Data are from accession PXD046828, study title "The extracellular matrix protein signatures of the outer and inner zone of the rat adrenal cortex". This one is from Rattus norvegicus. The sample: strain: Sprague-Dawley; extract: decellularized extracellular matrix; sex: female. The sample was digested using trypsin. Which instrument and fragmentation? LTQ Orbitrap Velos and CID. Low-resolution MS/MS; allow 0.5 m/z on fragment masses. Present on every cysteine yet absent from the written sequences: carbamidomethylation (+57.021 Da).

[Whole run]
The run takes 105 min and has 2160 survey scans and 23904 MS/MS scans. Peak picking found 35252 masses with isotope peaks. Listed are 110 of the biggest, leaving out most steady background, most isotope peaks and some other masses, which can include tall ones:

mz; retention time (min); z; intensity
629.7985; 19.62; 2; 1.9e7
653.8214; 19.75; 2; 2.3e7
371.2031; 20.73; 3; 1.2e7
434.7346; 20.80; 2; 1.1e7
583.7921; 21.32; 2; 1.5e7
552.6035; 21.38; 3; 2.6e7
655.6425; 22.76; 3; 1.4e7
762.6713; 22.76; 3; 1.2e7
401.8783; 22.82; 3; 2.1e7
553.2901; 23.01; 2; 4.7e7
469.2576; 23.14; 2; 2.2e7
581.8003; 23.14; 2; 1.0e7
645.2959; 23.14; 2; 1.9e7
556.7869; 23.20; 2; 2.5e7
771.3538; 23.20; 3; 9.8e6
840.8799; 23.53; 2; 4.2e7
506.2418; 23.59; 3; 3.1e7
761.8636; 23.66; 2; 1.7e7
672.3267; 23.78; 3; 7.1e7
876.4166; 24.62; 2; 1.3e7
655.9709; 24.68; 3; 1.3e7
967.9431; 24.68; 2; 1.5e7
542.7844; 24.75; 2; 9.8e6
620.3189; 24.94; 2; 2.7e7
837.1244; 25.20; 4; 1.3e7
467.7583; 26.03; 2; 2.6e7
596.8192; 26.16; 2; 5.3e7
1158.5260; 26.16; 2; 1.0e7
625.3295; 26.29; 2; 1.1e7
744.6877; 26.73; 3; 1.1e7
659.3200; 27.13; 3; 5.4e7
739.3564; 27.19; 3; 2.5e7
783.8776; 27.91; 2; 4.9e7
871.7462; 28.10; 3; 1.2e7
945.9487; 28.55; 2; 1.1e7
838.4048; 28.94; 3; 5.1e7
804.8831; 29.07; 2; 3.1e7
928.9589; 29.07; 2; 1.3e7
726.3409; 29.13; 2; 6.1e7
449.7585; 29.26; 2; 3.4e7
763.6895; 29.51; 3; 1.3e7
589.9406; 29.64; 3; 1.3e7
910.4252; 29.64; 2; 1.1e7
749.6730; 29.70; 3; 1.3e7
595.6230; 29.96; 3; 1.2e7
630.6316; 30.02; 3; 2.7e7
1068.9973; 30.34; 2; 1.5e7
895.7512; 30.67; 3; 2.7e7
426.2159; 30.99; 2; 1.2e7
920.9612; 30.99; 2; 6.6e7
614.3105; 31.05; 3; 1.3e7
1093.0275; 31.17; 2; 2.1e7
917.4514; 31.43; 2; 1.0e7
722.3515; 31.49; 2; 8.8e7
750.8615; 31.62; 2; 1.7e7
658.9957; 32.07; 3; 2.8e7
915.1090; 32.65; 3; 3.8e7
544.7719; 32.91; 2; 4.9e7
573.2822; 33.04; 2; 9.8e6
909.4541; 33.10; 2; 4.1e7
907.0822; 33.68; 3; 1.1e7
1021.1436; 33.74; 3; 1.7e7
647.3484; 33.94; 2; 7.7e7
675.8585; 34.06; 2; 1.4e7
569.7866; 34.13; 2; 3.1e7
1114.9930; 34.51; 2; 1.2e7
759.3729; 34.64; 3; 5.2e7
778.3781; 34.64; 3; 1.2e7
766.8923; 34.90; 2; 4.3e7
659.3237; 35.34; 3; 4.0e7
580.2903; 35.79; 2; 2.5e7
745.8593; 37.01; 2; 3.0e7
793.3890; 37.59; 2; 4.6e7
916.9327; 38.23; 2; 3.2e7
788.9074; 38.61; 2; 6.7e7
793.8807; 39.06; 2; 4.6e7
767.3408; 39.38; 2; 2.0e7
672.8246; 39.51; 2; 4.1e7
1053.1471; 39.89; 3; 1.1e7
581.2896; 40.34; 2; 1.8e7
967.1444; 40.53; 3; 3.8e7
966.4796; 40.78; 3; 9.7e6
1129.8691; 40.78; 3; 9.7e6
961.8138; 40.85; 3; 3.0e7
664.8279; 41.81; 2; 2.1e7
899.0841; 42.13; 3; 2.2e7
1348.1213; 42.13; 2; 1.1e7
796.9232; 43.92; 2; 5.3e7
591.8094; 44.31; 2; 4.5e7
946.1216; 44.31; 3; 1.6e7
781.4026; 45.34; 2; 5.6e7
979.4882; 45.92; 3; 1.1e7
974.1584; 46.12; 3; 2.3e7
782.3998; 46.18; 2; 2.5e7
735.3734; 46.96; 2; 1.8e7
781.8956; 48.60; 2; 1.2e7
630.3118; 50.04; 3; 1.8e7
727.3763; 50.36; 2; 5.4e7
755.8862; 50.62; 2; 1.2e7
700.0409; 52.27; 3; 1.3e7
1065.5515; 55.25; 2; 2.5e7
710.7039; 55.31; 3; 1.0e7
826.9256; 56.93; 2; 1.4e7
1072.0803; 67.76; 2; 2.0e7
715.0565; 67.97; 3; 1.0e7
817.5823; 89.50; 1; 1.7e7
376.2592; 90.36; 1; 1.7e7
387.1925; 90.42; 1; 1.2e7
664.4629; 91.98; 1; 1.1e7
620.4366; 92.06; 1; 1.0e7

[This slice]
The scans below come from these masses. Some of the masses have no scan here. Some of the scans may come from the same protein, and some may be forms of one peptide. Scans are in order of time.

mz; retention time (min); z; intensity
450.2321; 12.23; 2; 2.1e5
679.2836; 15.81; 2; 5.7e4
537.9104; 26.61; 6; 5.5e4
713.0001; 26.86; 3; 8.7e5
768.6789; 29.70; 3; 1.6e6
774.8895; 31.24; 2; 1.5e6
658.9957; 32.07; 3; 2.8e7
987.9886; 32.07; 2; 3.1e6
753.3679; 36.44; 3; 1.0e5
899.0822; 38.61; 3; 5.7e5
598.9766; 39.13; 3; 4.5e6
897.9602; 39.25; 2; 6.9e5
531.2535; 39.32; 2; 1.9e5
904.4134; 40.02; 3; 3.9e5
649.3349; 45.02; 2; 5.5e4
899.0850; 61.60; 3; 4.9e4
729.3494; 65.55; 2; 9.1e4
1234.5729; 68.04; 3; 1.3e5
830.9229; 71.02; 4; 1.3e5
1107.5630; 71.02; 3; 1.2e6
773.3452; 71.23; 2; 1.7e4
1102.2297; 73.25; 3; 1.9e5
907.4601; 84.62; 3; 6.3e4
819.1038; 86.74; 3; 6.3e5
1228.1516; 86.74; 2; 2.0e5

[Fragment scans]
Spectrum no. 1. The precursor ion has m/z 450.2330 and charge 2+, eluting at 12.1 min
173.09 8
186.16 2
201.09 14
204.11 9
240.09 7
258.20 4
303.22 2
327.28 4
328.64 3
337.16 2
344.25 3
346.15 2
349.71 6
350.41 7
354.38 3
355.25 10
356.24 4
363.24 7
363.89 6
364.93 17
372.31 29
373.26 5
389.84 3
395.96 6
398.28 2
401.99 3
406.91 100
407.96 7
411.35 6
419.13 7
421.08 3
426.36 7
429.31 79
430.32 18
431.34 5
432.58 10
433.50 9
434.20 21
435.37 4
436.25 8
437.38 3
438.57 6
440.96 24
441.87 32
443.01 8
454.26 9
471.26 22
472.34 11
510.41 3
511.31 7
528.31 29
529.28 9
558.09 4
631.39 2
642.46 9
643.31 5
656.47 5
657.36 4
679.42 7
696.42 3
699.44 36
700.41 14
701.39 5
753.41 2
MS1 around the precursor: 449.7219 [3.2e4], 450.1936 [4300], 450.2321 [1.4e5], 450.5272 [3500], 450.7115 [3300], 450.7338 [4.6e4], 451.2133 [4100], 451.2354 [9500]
Assignment: Q(+0.98)QLTGHSK
Est. probability: 25%
Not ruled out: QQ(+0.98)LTGHSK (prob. 10%)
Labelled peaks, taking the likeliest candidate: 240.09 -> b2-H2O, 258.20 -> b2, 454.26 -> b4-H2O, 642.46 -> y6, 643.31 -> y6 M+1

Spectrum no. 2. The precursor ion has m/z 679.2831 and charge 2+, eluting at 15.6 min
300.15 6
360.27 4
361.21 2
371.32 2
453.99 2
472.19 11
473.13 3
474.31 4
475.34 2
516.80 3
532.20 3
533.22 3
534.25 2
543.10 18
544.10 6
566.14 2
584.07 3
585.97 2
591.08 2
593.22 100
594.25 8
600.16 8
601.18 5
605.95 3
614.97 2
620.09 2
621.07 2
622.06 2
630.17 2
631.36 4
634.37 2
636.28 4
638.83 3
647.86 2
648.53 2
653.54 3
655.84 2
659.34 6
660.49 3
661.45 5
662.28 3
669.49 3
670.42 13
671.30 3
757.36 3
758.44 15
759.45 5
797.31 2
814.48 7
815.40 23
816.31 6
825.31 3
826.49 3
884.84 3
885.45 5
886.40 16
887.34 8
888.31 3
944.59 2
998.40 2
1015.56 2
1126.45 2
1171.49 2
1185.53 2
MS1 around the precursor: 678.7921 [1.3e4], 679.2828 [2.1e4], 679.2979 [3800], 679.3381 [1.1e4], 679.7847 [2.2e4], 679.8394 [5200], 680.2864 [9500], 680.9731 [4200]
Assignment: no peptide assigned

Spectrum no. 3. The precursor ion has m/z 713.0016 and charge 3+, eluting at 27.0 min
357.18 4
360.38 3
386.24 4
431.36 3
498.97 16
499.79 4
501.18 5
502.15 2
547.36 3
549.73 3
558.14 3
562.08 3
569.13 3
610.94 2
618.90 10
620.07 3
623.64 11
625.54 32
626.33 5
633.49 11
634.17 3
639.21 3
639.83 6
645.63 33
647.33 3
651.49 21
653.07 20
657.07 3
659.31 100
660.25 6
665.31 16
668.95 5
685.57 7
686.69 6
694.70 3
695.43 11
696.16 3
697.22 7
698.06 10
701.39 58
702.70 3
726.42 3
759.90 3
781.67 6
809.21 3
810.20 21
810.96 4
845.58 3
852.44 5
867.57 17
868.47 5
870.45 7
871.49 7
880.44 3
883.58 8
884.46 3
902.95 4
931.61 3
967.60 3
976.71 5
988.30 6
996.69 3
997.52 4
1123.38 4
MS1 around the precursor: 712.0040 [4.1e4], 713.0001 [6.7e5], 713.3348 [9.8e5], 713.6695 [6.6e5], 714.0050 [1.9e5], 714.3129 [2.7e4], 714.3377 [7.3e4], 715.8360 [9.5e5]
Assignment: GSP(+15.99)GADGPAGSP(+15.99)GTP(+15.99)GPQGIAGQR
Est. probability: 40%
Labelled peaks: 386.24 -> b5, 431.36 -> y4, 498.97 -> y10^2, 501.18 -> b6, 558.14 -> b7, 618.90 -> b15-H2O^2, 625.54 -> y13-H2O^2, 726.42 -> b9, 810.20 -> y18-H2O^2 or y18-NH3^2, 867.57 -> y19-H2O^2, 870.45 -> b11, 883.58 -> y9, 884.46 -> y9 M+1

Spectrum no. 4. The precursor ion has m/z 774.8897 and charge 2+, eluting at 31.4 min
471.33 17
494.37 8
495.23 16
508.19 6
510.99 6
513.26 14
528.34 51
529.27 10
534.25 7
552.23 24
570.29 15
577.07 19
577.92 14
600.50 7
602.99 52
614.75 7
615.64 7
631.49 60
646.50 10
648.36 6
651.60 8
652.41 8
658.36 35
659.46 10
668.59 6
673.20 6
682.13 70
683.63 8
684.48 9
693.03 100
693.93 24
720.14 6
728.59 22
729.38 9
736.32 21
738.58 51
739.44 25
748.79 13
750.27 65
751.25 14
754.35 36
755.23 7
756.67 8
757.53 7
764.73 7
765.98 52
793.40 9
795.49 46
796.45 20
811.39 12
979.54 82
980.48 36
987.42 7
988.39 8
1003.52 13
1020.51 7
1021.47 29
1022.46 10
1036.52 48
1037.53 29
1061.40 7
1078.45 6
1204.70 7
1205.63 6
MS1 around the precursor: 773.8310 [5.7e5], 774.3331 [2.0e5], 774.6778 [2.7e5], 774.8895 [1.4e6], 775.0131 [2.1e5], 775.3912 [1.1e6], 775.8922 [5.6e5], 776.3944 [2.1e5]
Assignment: GETGPAGP(+15.99)AGPIGPAGAR
Est. probability: 65%
Not ruled out: GETGPAGPAGP(+15.99)IGPAGAR (prob. 5%)
Labelled peaks, taking the likeliest candidate: 471.33 -> y5, 495.23 -> b6-H2O, 513.26 -> b6, 528.34 -> y6, 529.27 -> y6 M+1, 552.23 -> b7-H2O, 570.29 -> b7, 602.99 -> y14^2, 631.49 -> y15^2, 682.13 -> y16^2, 736.32 -> b9-H2O, 738.58 -> y8, 739.44 -> y8 M+1, 754.35 -> b9, 755.23 -> b9 M+1, 765.98 -> p-H2O^2, 793.40 -> b10-H2O, 795.49 -> y9, 796.45 -> y9 M+1, 811.39 -> b10, 979.54 -> y11, 980.48 -> y11 M+1, 1003.52 -> b12-H2O, 1021.47 -> b12, 1022.46 -> b12 M+1, 1036.52 -> y12, 1037.53 -> y12 M+1, 1078.45 -> b13, 1204.70 -> y14, 1205.63 -> y14 M+1

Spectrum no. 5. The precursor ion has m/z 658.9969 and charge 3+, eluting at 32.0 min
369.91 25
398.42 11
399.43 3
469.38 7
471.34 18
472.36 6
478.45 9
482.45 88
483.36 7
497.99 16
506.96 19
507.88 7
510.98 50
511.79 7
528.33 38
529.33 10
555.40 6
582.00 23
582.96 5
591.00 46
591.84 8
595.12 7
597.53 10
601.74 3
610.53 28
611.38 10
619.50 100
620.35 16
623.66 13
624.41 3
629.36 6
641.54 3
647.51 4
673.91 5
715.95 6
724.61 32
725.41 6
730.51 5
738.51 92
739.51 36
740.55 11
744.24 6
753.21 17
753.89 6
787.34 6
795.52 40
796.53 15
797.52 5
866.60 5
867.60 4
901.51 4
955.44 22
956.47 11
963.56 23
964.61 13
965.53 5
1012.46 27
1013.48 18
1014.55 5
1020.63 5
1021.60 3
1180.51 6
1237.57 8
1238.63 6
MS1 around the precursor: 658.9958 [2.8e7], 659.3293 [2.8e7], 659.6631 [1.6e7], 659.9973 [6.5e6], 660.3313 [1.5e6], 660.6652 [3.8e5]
Assignment: NGDRGETGPAGPAGPIGPAGAR
Est. probability: 99%
Labelled peaks: 369.91 -> y8^2, 398.42 -> y9^2, 471.34 -> y5, 472.36 -> y5 M+1, 478.45 -> b10^2, 482.45 -> y11^2, 497.99 -> b11-H2O^2, 506.96 -> b11^2, 510.98 -> y12^2, 528.33 -> y6, 529.33 -> y6 M+1, 555.40 -> b12^2, 582.00 -> b13-H2O^2, 591.00 -> b13^2, 610.53 -> b14-H2O^2, 619.50 -> b14^2, 623.66 -> y15^2, 624.41 -> y7-NH3, 629.36 -> b6, 641.54 -> y7, 673.91 -> y16^2, 724.61 -> b16^2, 738.51 -> y8, 739.51 -> y8 M+1, 753.21 -> b17^2, 787.34 -> b8, 795.52 -> y9, 796.53 -> y9 M+1, 866.60 -> y10, 867.60 -> y10 M+1, 955.44 -> b10, 956.47 -> b10 M+1, 963.56 -> y11, 964.61 -> y11 M+1, 1012.46 -> b11, 1013.48 -> b11 M+1, 1020.63 -> y12, 1021.60 -> y12 M+1, 1180.51 -> b13, 1237.57 -> b14, 1238.63 -> b14 M+1

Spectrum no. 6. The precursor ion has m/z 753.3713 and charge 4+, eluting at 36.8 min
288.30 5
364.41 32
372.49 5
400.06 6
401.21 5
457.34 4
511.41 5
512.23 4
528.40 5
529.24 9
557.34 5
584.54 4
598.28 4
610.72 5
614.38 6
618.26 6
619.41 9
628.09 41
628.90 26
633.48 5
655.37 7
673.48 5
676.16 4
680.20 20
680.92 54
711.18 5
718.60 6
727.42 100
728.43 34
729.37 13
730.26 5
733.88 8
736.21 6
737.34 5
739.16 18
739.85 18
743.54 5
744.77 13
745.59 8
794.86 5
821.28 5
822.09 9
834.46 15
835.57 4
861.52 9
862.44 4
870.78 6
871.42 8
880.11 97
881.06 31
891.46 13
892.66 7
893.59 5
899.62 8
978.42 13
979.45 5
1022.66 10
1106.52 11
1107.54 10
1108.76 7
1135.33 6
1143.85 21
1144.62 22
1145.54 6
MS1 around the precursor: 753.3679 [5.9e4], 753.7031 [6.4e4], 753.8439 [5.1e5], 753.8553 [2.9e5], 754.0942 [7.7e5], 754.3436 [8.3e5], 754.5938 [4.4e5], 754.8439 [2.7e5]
Assignment: unidentified

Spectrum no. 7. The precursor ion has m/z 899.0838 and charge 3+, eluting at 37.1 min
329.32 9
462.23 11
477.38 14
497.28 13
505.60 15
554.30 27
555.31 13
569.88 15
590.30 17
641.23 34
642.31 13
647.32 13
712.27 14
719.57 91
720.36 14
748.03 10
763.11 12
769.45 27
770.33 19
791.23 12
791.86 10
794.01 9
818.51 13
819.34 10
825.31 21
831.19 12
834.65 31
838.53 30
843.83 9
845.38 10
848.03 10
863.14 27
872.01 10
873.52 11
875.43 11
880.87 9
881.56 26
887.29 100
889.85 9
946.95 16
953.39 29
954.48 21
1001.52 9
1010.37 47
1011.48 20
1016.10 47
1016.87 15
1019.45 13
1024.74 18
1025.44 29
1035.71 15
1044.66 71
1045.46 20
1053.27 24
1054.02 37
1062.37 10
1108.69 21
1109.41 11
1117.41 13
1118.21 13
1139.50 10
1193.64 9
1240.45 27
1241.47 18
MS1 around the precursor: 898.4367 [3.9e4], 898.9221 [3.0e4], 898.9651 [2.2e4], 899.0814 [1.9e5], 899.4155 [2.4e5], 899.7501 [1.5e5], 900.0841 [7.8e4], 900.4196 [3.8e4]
Assignment: GFSGLQGPP(+15.99)GSP(+15.99)GSP(+15.99)GEQGPSGASGPAGPR
Est. probability: 70%
Labelled peaks: 329.32 -> y3, 462.23 -> b5, 477.38 -> y11^2, 497.28 -> y5, 554.30 -> y6, 555.31 -> y6 M+1, 569.88 -> y13^2, 590.30 -> b6, 641.23 -> y7, 642.31 -> y7 M+1, 647.32 -> b7, 712.27 -> y8, 719.57 -> y16^2, 763.11 -> y17^2, 769.45 -> y9, 791.23 -> y18^2, 834.65 -> b18-H2O^2, 848.03 -> y19^2, 872.01 -> b19^2, 953.39 -> y11, 954.48 -> y11 M+1, 1001.52 -> b11, 1010.37 -> y12, 1011.48 -> y12 M+1, 1016.10 -> y23-H2O^2, 1053.27 -> y24^2, 1117.41 -> y25^2, 1240.45 -> b14-H2O, 1241.47 -> b14-H2O M+1

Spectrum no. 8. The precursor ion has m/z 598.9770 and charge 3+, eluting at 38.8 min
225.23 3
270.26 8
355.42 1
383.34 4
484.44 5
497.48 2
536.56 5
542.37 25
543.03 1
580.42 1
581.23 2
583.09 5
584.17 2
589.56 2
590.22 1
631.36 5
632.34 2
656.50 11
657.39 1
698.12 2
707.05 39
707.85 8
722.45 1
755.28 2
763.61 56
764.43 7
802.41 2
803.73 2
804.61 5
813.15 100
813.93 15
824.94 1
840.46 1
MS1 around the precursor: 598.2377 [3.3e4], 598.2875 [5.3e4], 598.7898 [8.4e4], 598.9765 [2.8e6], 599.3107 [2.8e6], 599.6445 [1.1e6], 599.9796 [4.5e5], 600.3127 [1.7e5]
Assignment: AVVITDGHVTGNPCGGIK
Est. probability: 90%
Labelled peaks: 270.26 -> b3, 383.34 -> b4, 484.44 -> b5, 497.48 -> b10^2, 542.37 -> y16^3, 583.09 -> b12^2, 656.50 -> y13^2 or b7, 698.12 -> y14-H2O^2, 707.05 -> y14^2, 763.61 -> y15^2, 813.15 -> y16^2

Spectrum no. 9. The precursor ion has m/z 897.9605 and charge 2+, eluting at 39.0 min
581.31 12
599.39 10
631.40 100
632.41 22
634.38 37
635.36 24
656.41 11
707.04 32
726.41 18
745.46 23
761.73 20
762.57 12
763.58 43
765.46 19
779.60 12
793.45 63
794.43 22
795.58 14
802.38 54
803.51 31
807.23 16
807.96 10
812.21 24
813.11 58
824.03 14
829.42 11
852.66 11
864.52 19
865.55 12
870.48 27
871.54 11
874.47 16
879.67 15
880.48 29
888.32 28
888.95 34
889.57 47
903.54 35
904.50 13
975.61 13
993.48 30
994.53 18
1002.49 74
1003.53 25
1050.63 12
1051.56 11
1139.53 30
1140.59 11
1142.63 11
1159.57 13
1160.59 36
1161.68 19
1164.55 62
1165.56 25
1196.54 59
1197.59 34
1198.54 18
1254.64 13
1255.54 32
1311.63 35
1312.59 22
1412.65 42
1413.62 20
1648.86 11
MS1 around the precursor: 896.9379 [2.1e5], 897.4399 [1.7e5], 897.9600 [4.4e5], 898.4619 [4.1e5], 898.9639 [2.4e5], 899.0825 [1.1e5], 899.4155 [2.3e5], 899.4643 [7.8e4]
Same neutral mass as scan 8, in a different charge state and at about the same time. The peaks in common include that scan's y14^2, y15^2 and y16^2.
Assignment: AVVITDGHVTGNPCGGIK
Est. probability: 99%
Labelled peaks: 581.31 -> b6-H2O, 599.39 -> b6, 631.40 -> y6, 632.41 -> y6 M+1, 656.41 -> b7 or y13^2, 707.04 -> y14^2, 745.46 -> y7, 763.58 -> y15^2, 765.46 -> a8, 793.45 -> b8, 794.43 -> b8 M+1, 802.38 -> y8, 803.51 -> y8 M+1, 813.11 -> y16^2, 864.52 -> a9, 874.47 -> b9-H2O, 888.95 -> p-H2O^2, 903.54 -> y9, 904.50 -> y9 M+1, 975.61 -> b10-H2O, 993.48 -> b10, 994.53 -> b10 M+1, 1002.49 -> y10, 1003.53 -> y10 M+1, 1050.63 -> b11, 1139.53 -> y11, 1140.59 -> y11 M+1, 1164.55 -> b12, 1165.56 -> b12 M+1, 1196.54 -> y12, 1197.59 -> y12 M+1, 1311.63 -> y13, 1312.59 -> y13 M+1, 1412.65 -> y14, 1413.62 -> y14 M+1, 1648.86 -> b17

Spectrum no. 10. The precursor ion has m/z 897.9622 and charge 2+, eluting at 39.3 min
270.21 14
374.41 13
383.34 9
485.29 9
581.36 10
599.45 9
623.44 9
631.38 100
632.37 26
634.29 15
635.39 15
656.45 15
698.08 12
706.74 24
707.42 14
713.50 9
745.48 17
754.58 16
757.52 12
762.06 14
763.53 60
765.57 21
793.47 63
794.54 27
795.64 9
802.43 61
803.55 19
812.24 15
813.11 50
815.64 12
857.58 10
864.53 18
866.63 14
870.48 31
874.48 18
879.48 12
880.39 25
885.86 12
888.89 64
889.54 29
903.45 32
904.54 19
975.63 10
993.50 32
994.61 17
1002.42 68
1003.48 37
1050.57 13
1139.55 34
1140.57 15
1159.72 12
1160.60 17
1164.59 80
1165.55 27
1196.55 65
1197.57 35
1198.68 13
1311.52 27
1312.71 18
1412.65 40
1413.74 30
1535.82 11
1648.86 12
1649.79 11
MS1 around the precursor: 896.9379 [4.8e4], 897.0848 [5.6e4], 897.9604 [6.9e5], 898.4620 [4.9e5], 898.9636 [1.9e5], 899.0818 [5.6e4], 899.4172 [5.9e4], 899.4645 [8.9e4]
The same neutral mass as scan 8, at another charge and at about the same time. Recurring here: scan 8's b3, b4, y14^2, y15^2 and y16^2.
Assignment: AVVITDGHVTGNPCGGIK
Est. probability: 99%
Labelled peaks: 270.21 -> b3, 383.34 -> b4, 581.36 -> b6-H2O, 599.45 -> b6, 631.38 -> y6, 632.37 -> y6 M+1, 656.45 -> b7 or y13^2, 706.74 -> y14^2, 745.48 -> y7, 763.53 -> y15^2, 793.47 -> b8, 794.54 -> b8 M+1, 802.43 -> y8, 803.55 -> y8 M+1, 813.11 -> y16^2, 864.53 -> a9, 874.48 -> b9-H2O, 888.89 -> p-H2O^2, 903.45 -> y9, 904.54 -> y9 M+1, 993.50 -> b10, 994.61 -> b10 M+1, 1002.42 -> y10, 1003.48 -> y10 M+1, 1050.57 -> b11, 1139.55 -> y11, 1140.57 -> y11 M+1, 1164.59 -> b12, 1165.55 -> b12 M+1, 1196.55 -> y12, 1197.57 -> y12 M+1, 1311.52 -> y13, 1312.71 -> y13 M+1, 1412.65 -> y14, 1413.74 -> y14 M+1, 1535.82 -> b16, 1648.86 -> b17, 1649.79 -> b17 M+1

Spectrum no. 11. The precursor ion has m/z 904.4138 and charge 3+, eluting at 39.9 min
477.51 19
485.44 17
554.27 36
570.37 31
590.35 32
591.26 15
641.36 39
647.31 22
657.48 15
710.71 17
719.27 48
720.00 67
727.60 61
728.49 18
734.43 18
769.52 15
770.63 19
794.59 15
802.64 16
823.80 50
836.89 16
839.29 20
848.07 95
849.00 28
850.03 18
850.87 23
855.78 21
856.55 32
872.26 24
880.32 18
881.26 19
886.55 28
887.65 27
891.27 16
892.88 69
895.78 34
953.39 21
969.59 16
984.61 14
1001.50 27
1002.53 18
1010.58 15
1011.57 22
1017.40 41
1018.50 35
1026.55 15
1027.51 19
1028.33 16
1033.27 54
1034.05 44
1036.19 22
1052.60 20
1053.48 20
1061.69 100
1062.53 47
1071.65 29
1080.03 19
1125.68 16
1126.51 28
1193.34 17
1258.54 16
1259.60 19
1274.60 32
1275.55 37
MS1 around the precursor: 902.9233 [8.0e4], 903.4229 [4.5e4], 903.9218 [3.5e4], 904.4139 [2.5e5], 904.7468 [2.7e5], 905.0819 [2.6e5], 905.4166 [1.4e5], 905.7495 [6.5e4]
Assignment: GFSGLQGP(+15.99)P(+15.99)GSP(+15.99)GSP(+15.99)GEQGPSGASGPAGPR
Est. probability: 25%
Not ruled out: GFSGLQGPP(+15.99)GSP(+15.99)GSP(+15.99)GEQGP(+15.99)SGASGPAGPR (prob. 5%)
Labelled peaks, taking the likeliest candidate: 477.51 -> y11^2, 554.27 -> y6, 590.35 -> b6, 591.26 -> b6 M+1, 641.36 -> y7, 647.31 -> b7, 719.27 -> y16^2, 769.52 -> y9, 848.07 -> y19^2, 856.55 -> y10, 953.39 -> y11, 1010.58 -> y12, 1017.40 -> b11, 1033.27 -> y23^2, 1036.19 -> b23^2, 1061.69 -> y24^2, 1125.68 -> y25^2, 1274.60 -> b14

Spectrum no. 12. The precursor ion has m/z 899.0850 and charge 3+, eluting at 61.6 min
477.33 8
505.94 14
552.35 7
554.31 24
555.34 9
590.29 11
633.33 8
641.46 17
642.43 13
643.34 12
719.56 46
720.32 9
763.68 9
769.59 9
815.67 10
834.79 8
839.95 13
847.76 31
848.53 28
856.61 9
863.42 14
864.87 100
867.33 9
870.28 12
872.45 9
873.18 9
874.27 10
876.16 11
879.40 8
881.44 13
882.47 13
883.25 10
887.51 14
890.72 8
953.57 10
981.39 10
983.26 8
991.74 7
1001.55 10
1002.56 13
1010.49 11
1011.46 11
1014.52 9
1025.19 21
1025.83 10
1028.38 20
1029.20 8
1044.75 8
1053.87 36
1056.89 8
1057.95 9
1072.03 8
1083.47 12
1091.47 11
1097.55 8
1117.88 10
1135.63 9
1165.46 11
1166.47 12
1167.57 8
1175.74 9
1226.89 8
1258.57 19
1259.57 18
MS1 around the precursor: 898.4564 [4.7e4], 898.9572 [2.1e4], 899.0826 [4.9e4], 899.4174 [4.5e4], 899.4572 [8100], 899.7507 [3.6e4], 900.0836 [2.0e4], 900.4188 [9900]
Assignment: none found

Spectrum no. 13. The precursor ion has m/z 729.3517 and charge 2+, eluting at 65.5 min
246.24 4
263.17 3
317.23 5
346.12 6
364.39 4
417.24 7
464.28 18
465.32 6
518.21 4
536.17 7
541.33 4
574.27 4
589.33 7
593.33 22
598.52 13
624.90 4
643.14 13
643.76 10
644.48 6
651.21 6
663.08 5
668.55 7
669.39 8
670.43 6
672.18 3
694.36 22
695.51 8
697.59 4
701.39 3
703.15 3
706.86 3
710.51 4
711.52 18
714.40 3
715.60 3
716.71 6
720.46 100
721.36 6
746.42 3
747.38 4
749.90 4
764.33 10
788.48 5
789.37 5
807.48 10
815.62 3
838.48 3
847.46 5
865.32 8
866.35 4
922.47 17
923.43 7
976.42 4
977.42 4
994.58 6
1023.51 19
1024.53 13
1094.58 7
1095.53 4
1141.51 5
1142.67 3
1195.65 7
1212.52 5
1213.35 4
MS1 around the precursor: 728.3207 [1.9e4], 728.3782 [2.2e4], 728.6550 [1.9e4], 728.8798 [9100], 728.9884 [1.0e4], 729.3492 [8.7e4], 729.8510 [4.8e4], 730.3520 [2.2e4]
Assignment: DFTATDLTEFAAR
Est. probability: 99%
Labelled peaks: 246.24 -> y2, 263.17 -> b2, 317.23 -> y3, 346.12 -> b3-H2O, 417.24 -> b4-H2O, 464.28 -> y4, 465.32 -> y4 M+1, 518.21 -> b5-H2O, 536.17 -> b5, 593.33 -> y5, 598.52 -> y11^2, 651.21 -> b6, 694.36 -> y6, 695.51 -> y6 M+1, 720.46 -> p-H2O^2, 746.42 -> b7-H2O, 764.33 -> b7, 789.37 -> y7-H2O, 807.48 -> y7, 847.46 -> b8-H2O, 865.32 -> b8, 866.35 -> b8 M+1, 922.47 -> y8, 923.43 -> y8 M+1, 976.42 -> b9-H2O, 994.58 -> b9, 1023.51 -> y9, 1024.53 -> y9 M+1, 1094.58 -> y10, 1095.53 -> y10 M+1, 1141.51 -> b10, 1142.67 -> b10 M+1, 1195.65 -> y11, 1212.52 -> b11, 1213.35 -> b11 M+1

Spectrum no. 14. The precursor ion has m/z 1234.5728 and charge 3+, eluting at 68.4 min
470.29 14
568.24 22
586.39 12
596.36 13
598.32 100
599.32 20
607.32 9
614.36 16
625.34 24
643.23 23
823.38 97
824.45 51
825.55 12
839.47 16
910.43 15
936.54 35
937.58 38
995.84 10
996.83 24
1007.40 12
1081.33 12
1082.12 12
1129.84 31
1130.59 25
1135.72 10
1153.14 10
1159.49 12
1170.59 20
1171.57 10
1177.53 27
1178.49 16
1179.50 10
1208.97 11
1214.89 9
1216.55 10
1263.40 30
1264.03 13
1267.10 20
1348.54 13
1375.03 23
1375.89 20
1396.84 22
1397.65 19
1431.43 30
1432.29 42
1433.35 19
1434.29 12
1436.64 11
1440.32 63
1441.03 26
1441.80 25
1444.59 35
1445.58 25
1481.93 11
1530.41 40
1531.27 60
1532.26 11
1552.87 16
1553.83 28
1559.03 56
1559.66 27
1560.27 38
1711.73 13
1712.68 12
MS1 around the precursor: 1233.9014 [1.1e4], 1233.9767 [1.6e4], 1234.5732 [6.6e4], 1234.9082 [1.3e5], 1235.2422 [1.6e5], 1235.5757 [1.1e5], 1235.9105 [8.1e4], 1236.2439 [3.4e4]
Assignment: TGDSGPAGPP(+15.99)GPP(+15.99)GPP(+15.99)GPP(+15.99)GPPSGGYDFSFLPQPPQEK
Est. probability: 35%
Labelled peaks: 568.24 -> b7-H2O, 598.32 -> y5, 599.32 -> y5 M+1, 643.23 -> b8, 823.38 -> y7, 824.45 -> y7 M+1, 910.43 -> b11, 936.54 -> y8, 996.83 -> b23^2, 1007.40 -> b12, 1081.33 -> y20^2, 1129.84 -> y21^2, 1135.72 -> b26^2, 1159.49 -> b14-H2O, 1170.59 -> y10, 1171.57 -> y10 M+1, 1177.53 -> b14, 1178.49 -> b14 M+1, 1214.89 -> y23^2, 1263.40 -> y24^2, 1348.54 -> y26^2, 1396.84 -> y27^2, 1431.43 -> b31-H2O^2, 1440.32 -> b31^2, 1444.59 -> b17, 1445.58 -> b17 M+1, 1481.93 -> y29^2, 1530.41 -> y30^2, 1552.87 -> b33^2, 1559.03 -> y31^2, 1711.73 -> b20, 1712.68 -> b20 M+1

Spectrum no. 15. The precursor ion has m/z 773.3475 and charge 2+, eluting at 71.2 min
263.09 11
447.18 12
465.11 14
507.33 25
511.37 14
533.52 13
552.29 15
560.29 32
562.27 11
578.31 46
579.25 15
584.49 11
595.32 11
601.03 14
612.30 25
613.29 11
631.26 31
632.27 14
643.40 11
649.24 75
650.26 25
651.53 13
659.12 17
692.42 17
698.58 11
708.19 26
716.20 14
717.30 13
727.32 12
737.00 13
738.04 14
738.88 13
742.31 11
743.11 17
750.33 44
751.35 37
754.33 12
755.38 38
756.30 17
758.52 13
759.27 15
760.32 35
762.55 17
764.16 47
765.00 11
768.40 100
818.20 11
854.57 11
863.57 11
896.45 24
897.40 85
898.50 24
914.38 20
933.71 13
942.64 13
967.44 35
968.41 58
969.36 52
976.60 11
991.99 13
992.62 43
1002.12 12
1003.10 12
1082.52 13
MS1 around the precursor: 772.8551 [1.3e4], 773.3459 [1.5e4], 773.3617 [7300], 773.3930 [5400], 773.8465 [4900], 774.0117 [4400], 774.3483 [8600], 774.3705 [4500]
Assignment: DFDSLAQ(+0.98)PSFFDR
Est. probability: 98%
Labelled peaks: 263.09 -> b2, 447.18 -> b4-H2O, 465.11 -> b4, 560.29 -> b5-H2O, 578.31 -> b5, 579.25 -> b5 M+1, 631.26 -> b6-H2O, 632.27 -> b6-H2O M+1, 649.24 -> b6, 650.26 -> b6 M+1, 760.32 -> b7-H2O, 764.16 -> p-H2O^2, 768.40 -> y6, 897.40 -> y7, 898.50 -> y7 M+1, 968.41 -> y8

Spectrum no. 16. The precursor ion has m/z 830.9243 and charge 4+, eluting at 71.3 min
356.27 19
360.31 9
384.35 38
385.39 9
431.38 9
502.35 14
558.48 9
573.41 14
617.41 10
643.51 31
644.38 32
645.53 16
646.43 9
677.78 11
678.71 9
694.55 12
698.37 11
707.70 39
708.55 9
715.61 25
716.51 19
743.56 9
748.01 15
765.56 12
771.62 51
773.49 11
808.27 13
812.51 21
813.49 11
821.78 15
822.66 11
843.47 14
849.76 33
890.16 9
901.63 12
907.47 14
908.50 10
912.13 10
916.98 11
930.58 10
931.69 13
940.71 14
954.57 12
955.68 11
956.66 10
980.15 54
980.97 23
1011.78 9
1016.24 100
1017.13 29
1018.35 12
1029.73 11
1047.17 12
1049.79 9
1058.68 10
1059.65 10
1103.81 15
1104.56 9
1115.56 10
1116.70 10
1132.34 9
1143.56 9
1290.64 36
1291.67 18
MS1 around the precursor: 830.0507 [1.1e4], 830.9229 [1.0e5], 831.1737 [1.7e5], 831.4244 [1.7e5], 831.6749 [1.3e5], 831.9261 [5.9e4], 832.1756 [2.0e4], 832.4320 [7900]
Assignment: GGVGIPTYGVGAGGFP(+15.99)GYGVGAGAGLGGASQAAAAAAAAK
Est. probability: 70%
Labelled peaks: 356.27 -> a5, 360.31 -> y4, 384.35 -> b5, 385.39 -> b5 M+1, 431.38 -> y5, 502.35 -> y6, 558.48 -> y14^2, 573.41 -> y7, 643.51 -> y16^2, 644.38 -> y8, 645.53 -> y8 M+1, 707.70 -> y18^2, 771.62 -> y20^2, 843.47 -> y10, 849.76 -> y22^2, 901.63 -> b10, 930.58 -> y11, 954.57 -> b22^2, 1016.24 -> y25^2, 1047.17 -> b25^2, 1058.68 -> y13, 1103.81 -> b26^2, 1115.56 -> y14, 1132.34 -> b27^2, 1143.56 -> b14, 1290.64 -> b15, 1291.67 -> b15 M+1

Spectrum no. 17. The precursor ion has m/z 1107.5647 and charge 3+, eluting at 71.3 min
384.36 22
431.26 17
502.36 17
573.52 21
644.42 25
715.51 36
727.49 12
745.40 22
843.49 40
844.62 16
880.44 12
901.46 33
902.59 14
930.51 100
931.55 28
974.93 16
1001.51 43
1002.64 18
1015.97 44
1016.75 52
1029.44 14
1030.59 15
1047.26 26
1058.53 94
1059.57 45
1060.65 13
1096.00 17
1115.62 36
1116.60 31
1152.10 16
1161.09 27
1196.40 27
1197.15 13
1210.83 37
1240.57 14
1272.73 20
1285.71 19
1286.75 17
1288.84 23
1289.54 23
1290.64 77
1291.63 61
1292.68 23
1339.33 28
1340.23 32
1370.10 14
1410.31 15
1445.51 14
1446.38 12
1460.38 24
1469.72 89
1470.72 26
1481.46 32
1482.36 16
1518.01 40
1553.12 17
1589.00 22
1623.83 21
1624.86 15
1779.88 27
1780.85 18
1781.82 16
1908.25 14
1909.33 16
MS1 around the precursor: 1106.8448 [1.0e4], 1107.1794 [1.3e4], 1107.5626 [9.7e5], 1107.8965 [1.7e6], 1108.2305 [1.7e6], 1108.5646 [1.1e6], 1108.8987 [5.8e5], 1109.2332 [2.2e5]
Assignment: GGVGIPTYGVGAGGFP(+15.99)GYGVGAGAGLGGASQAAAAAAAAK
Est. probability: 70%
Labelled peaks: 384.36 -> b5, 431.26 -> y5, 502.36 -> y6, 644.42 -> y8, 715.51 -> y9, 745.40 -> b8, 843.49 -> y10, 844.62 -> y10 M+1, 901.46 -> b10, 902.59 -> b10 M+1, 930.51 -> y11, 931.55 -> y11 M+1, 1001.51 -> y12, 1002.64 -> y12 M+1, 1015.97 -> y25^2, 1029.44 -> b12, 1047.26 -> b25^2, 1058.53 -> y13, 1059.57 -> y13 M+1, 1115.62 -> y14, 1116.60 -> y14 M+1, 1196.40 -> b29^2, 1210.83 -> y30^2, 1272.73 -> b15-H2O, 1285.71 -> y16, 1286.75 -> y16 M+1, 1288.84 -> y32^2, 1290.64 -> b15, 1291.63 -> b15 M+1, 1339.33 -> b32^2, 1370.10 -> y33^2, 1410.31 -> b34^2, 1460.38 -> y35-H2O^2, 1469.72 -> y35^2, 1481.46 -> b36^2, 1623.83 -> b18, 1624.86 -> b18 M+1, 1779.88 -> b20, 1780.85 -> b20 M+1

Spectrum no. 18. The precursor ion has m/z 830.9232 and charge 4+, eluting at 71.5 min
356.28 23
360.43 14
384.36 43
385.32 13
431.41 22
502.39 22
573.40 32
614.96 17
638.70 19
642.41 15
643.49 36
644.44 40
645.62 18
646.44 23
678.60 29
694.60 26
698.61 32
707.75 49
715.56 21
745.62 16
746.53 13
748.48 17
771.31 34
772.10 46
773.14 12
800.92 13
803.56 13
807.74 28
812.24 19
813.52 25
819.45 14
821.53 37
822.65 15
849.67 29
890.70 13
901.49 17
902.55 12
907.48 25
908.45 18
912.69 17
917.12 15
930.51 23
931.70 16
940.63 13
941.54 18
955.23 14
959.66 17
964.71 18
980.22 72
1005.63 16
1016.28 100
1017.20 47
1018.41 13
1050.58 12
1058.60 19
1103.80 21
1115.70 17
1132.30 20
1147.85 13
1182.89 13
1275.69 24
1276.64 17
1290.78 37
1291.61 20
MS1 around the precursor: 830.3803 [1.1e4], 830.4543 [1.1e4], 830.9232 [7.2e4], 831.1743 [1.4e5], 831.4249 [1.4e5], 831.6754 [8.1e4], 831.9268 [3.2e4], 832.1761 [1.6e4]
Assignment: GGVGIPTYGVGAGGFP(+15.99)GYGVGAGAGLGGASQAAAAAAAAK
Est. probability: 85%
Labelled peaks: 360.43 -> y4, 384.36 -> b5, 385.32 -> b5 M+1, 431.41 -> y5, 502.39 -> y6, 573.40 -> y7, 614.96 -> y15^2, 643.49 -> y16^2, 644.44 -> y8, 645.62 -> y8 M+1, 707.75 -> y18^2, 715.56 -> y9, 745.62 -> b8, 771.31 -> y20^2, 849.67 -> y22^2, 890.70 -> b20^2, 901.49 -> b10, 902.55 -> b10 M+1, 930.51 -> y11, 931.70 -> y11 M+1, 940.63 -> b11-H2O, 959.66 -> y24^2, 1016.28 -> y25^2, 1058.60 -> y13, 1103.80 -> b26^2, 1115.70 -> y14, 1132.30 -> b27^2, 1290.78 -> b15, 1291.61 -> b15 M+1

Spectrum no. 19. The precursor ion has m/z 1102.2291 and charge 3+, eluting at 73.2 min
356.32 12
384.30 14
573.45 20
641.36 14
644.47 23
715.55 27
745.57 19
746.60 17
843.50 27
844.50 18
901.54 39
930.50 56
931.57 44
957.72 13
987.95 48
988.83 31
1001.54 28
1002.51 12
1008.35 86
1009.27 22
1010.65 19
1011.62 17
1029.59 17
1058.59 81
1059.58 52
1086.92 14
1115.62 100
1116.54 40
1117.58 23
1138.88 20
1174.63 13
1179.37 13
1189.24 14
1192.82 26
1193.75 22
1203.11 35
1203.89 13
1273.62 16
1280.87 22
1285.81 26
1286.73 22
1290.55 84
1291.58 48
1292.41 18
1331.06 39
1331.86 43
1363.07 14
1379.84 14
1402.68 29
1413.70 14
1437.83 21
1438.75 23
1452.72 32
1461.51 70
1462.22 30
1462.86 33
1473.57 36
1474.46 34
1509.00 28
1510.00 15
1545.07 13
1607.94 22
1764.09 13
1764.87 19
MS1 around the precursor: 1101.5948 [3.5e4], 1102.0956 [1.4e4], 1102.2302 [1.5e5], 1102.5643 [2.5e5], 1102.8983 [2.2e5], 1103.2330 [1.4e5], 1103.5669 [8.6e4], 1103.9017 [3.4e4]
Relative to scan 18, the neutral mass is about 16.00 Da lighter. Shared peaks include that scan's b10, b15, y7, y8, y9, y11, y13 and y14. Shifted by that mass, divided by the ion's charge: that scan's y25^2 to 1008.35.
Assignment: GGVGIPTYGVGAGGFPGYGVGAGAGLGGASQAAAAAAAAK
Est. probability: 90%
Labelled peaks: 384.30 -> b5, 573.45 -> y7, 644.47 -> y8, 715.55 -> y9, 843.50 -> y10, 844.50 -> y10 M+1, 901.54 -> b10, 930.50 -> y11, 1001.54 -> y12, 1002.51 -> y12 M+1, 1008.35 -> y25^2, 1010.65 -> b24^2, 1029.59 -> b12, 1058.59 -> y13, 1059.58 -> y13 M+1, 1115.62 -> y14, 1116.54 -> y14 M+1, 1138.88 -> y28^2, 1179.37 -> b29-H2O^2, 1280.87 -> y32^2, 1285.81 -> y16, 1286.73 -> y16 M+1, 1290.55 -> b15, 1291.58 -> b15 M+1, 1331.06 -> b32^2, 1402.68 -> b34^2, 1413.70 -> y18, 1437.83 -> b35^2, 1461.51 -> y35^2, 1473.57 -> b36^2, 1509.00 -> b37^2 or y36-H2O^2, 1607.94 -> b18

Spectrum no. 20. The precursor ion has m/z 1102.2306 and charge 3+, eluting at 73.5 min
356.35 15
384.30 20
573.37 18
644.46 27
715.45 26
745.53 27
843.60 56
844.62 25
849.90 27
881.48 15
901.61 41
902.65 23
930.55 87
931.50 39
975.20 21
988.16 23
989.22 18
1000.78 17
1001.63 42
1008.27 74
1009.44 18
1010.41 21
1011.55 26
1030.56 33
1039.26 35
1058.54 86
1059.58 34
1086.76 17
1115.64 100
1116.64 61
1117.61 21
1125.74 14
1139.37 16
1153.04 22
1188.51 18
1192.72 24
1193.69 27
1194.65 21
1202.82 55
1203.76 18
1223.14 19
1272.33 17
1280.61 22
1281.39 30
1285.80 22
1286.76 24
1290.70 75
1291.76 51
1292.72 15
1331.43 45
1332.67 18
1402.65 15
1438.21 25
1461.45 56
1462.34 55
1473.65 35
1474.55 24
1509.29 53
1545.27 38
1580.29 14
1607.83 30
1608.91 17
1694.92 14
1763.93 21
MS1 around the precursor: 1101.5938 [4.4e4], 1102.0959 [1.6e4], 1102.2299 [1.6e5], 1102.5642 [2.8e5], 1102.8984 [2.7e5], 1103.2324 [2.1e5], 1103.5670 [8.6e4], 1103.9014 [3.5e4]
The same precursor as scan 19 and at about the same time. The peaks in common include scan 19's y11, y12, y13, y14, y16, y25^2, y32^2 and y35^2.
Assignment: GGVGIPTYGVGAGGFPGYGVGAGAGLGGASQAAAAAAAAK
Est. probability: 90%
Labelled peaks: 384.30 -> b5, 573.37 -> y7, 644.46 -> y8, 715.45 -> y9, 745.53 -> b8, 843.60 -> y10, 844.62 -> y10 M+1, 849.90 -> y22^2, 901.61 -> b10, 902.65 -> b10 M+1, 930.55 -> y11, 931.50 -> y11 M+1, 975.20 -> b23^2, 1001.63 -> y12, 1008.27 -> y25^2, 1010.41 -> b24^2, 1011.55 -> b12-H2O, 1039.26 -> b25^2, 1058.54 -> y13, 1059.58 -> y13 M+1, 1086.76 -> b26-H2O^2 or b13, 1115.64 -> y14, 1116.64 -> y14 M+1, 1153.04 -> b28^2, 1188.51 -> b29^2, 1193.69 -> y30-H2O^2, 1202.82 -> y30^2, 1280.61 -> y32^2, 1285.80 -> y16, 1286.76 -> b31-H2O^2, 1290.70 -> b15, 1291.76 -> b15 M+1, 1331.43 -> b32^2, 1402.65 -> b34^2, 1438.21 -> b35^2, 1461.45 -> y35^2, 1473.65 -> b36^2, 1607.83 -> b18, 1608.91 -> b18 M+1, 1763.93 -> b20

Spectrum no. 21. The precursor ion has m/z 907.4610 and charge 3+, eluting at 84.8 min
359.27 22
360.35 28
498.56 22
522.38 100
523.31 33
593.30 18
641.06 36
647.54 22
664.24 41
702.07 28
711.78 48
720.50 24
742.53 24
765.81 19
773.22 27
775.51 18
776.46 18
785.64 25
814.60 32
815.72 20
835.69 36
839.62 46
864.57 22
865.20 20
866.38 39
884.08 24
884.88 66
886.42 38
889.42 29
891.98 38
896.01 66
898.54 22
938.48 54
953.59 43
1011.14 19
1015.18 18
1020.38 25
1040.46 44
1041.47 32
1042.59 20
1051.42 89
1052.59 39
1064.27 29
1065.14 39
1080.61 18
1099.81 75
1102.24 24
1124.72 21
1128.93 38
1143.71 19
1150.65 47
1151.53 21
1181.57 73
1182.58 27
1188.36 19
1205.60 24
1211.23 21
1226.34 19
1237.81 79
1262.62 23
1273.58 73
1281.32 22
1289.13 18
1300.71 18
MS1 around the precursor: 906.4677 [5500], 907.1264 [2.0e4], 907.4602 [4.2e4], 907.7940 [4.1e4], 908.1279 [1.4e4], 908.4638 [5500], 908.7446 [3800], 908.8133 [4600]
Assignment: VPPETIDSVIVGNVMQ(+0.98)SSSDAAYLAR
Est. probability: 55%
Not ruled out: VPPETIDSVIVGN(+0.98)VMQSSSDAAYLAR (prob. 20%); VPPETIDSVIVGNVMQSSSDAAYLAR at M+1 (prob. 10%)
Labelled peaks, taking the likeliest candidate: 359.27 -> y3, 522.38 -> y4, 523.31 -> y4 M+1, 593.30 -> y5, 664.24 -> y6, 702.07 -> b14-H2O^2, 776.46 -> b15^2, 835.69 -> y16^2, 866.38 -> y8, 884.88 -> b17^2, 891.98 -> y17^2, 938.48 -> b9, 953.59 -> y9, 1040.46 -> y10, 1041.47 -> y10 M+1, 1051.42 -> b10, 1052.59 -> b10 M+1, 1150.65 -> b11, 1151.53 -> b11 M+1, 1181.57 -> b23^2, 1262.62 -> y24^2, 1273.58 -> b25^2, 1300.71 -> y12

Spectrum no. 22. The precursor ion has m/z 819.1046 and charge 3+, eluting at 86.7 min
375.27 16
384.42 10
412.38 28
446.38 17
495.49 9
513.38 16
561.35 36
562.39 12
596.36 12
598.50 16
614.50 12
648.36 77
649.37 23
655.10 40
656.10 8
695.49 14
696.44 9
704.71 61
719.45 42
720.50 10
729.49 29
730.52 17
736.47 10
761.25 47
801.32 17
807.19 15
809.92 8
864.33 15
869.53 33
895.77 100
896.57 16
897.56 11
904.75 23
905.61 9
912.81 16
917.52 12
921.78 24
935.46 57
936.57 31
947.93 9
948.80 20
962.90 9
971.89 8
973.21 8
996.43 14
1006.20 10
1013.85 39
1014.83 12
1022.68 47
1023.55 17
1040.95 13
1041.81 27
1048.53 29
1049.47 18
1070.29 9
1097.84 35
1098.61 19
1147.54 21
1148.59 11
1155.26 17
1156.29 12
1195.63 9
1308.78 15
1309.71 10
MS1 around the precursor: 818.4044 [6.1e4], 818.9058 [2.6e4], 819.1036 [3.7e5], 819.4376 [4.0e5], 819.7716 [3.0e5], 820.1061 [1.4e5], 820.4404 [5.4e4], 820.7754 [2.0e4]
Assignment: GVAALTTDPAVQAIVLDTASDALDK
Est. probability: 99%
Labelled peaks: 375.27 -> y3, 412.38 -> b5, 446.38 -> y4, 513.38 -> b6, 561.35 -> y5, 562.39 -> y5 M+1, 596.36 -> b7-H2O, 598.50 -> b13^2, 614.50 -> b7, 648.36 -> y6, 649.37 -> y6 M+1, 655.10 -> b14^2, 695.49 -> b15-H2O^2, 704.71 -> b15^2, 719.45 -> y7, 720.50 -> y7 M+1, 729.49 -> b8, 761.25 -> b16^2, 864.33 -> y17^2, 895.77 -> b19-H2O^2, 904.75 -> b19^2, 921.78 -> y18^2, 935.46 -> y9, 936.57 -> y9 M+1, 1022.68 -> y20^2, 1048.53 -> y10, 1049.47 -> y10 M+1, 1097.84 -> b23^2, 1147.54 -> y11, 1148.59 -> y11 M+1, 1155.26 -> b24^2, 1195.63 -> b13, 1308.78 -> b14, 1309.71 -> b14 M+1

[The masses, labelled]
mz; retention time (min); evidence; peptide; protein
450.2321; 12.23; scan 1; Q(+0.98)QLTGHSK (only a guess); Tln1, if the peptide is right
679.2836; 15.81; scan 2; unknown; -
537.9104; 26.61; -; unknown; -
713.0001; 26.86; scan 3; GSP(+15.99)GADGPAGSP(+15.99)GTP(+15.99)GPQGIAGQR (only a guess); Col1a1, if the peptide is right
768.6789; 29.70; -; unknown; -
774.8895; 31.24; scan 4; GETGPAGP(+15.99)AGPIGPAGAR (uncertain); Col1a1, if the peptide is right
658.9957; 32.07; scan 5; NGDRGETGPAGPAGPIGPAGAR; Col1a1
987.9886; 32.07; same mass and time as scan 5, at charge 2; NGDRGETGPAGPAGPIGPAGAR; Col1a1
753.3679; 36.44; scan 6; unknown; -
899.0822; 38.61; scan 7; GFSGLQGPP(+15.99)GSP(+15.99)GSP(+15.99)GEQGPSGASGPAGPR (uncertain); Col1a1, if the peptide is right
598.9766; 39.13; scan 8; AVVITDGHVTGNPCGGIK; Col6a2
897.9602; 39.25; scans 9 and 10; AVVITDGHVTGNPCGGIK; Col6a2
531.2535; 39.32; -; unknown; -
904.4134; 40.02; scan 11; GFSGLQGP(+15.99)P(+15.99)GSP(+15.99)GSP(+15.99)GEQGPSGASGPAGPR (only a guess); Col1a1, if the peptide is right
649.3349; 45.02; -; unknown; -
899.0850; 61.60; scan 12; unknown; -
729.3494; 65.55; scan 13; DFTATDLTEFAAR; Acaa2
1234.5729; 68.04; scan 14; TGDSGPAGPP(+15.99)GPP(+15.99)GPP(+15.99)GPP(+15.99)GPPSGGYDFSFLPQPPQEK (only a guess); Col1a1, if the peptide is right
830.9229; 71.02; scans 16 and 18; GGVGIPTYGVGAGGFP(+15.99)GYGVGAGAGLGGASQAAAAAAAAK; Eln
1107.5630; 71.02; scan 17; GGVGIPTYGVGAGGFP(+15.99)GYGVGAGAGLGGASQAAAAAAAAK (uncertain); Eln, if the peptide is right
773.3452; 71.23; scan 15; DFDSLAQ(+0.98)PSFFDR; Col6a2
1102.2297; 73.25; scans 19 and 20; GGVGIPTYGVGAGGFPGYGVGAGAGLGGASQAAAAAAAAK; Eln
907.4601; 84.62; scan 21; VPPETIDSVIVGNVMQ(+0.98)SSSDAAYLAR (modification uncertain); Acaa2
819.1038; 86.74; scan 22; GVAALTTDPAVQAIVLDTASDALDK; Tln1
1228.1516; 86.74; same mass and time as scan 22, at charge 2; GVAALTTDPAVQAIVLDTASDALDK; Tln1

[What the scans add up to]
- Scans 8, 9, 10 and 15: 2 peptides of Collagen alpha-2(VI) chain (Col6a2, A6JKC0). These scans cover residues 165-182 and 1009-1021 of its 1027 residues.
- Scans 13 and 21: 2 peptides of 3-ketoacyl-CoA thiolase, mitochondrial (Acaa2, P13437). These scans cover residues 26-38 and 46-71 of its 397 residues.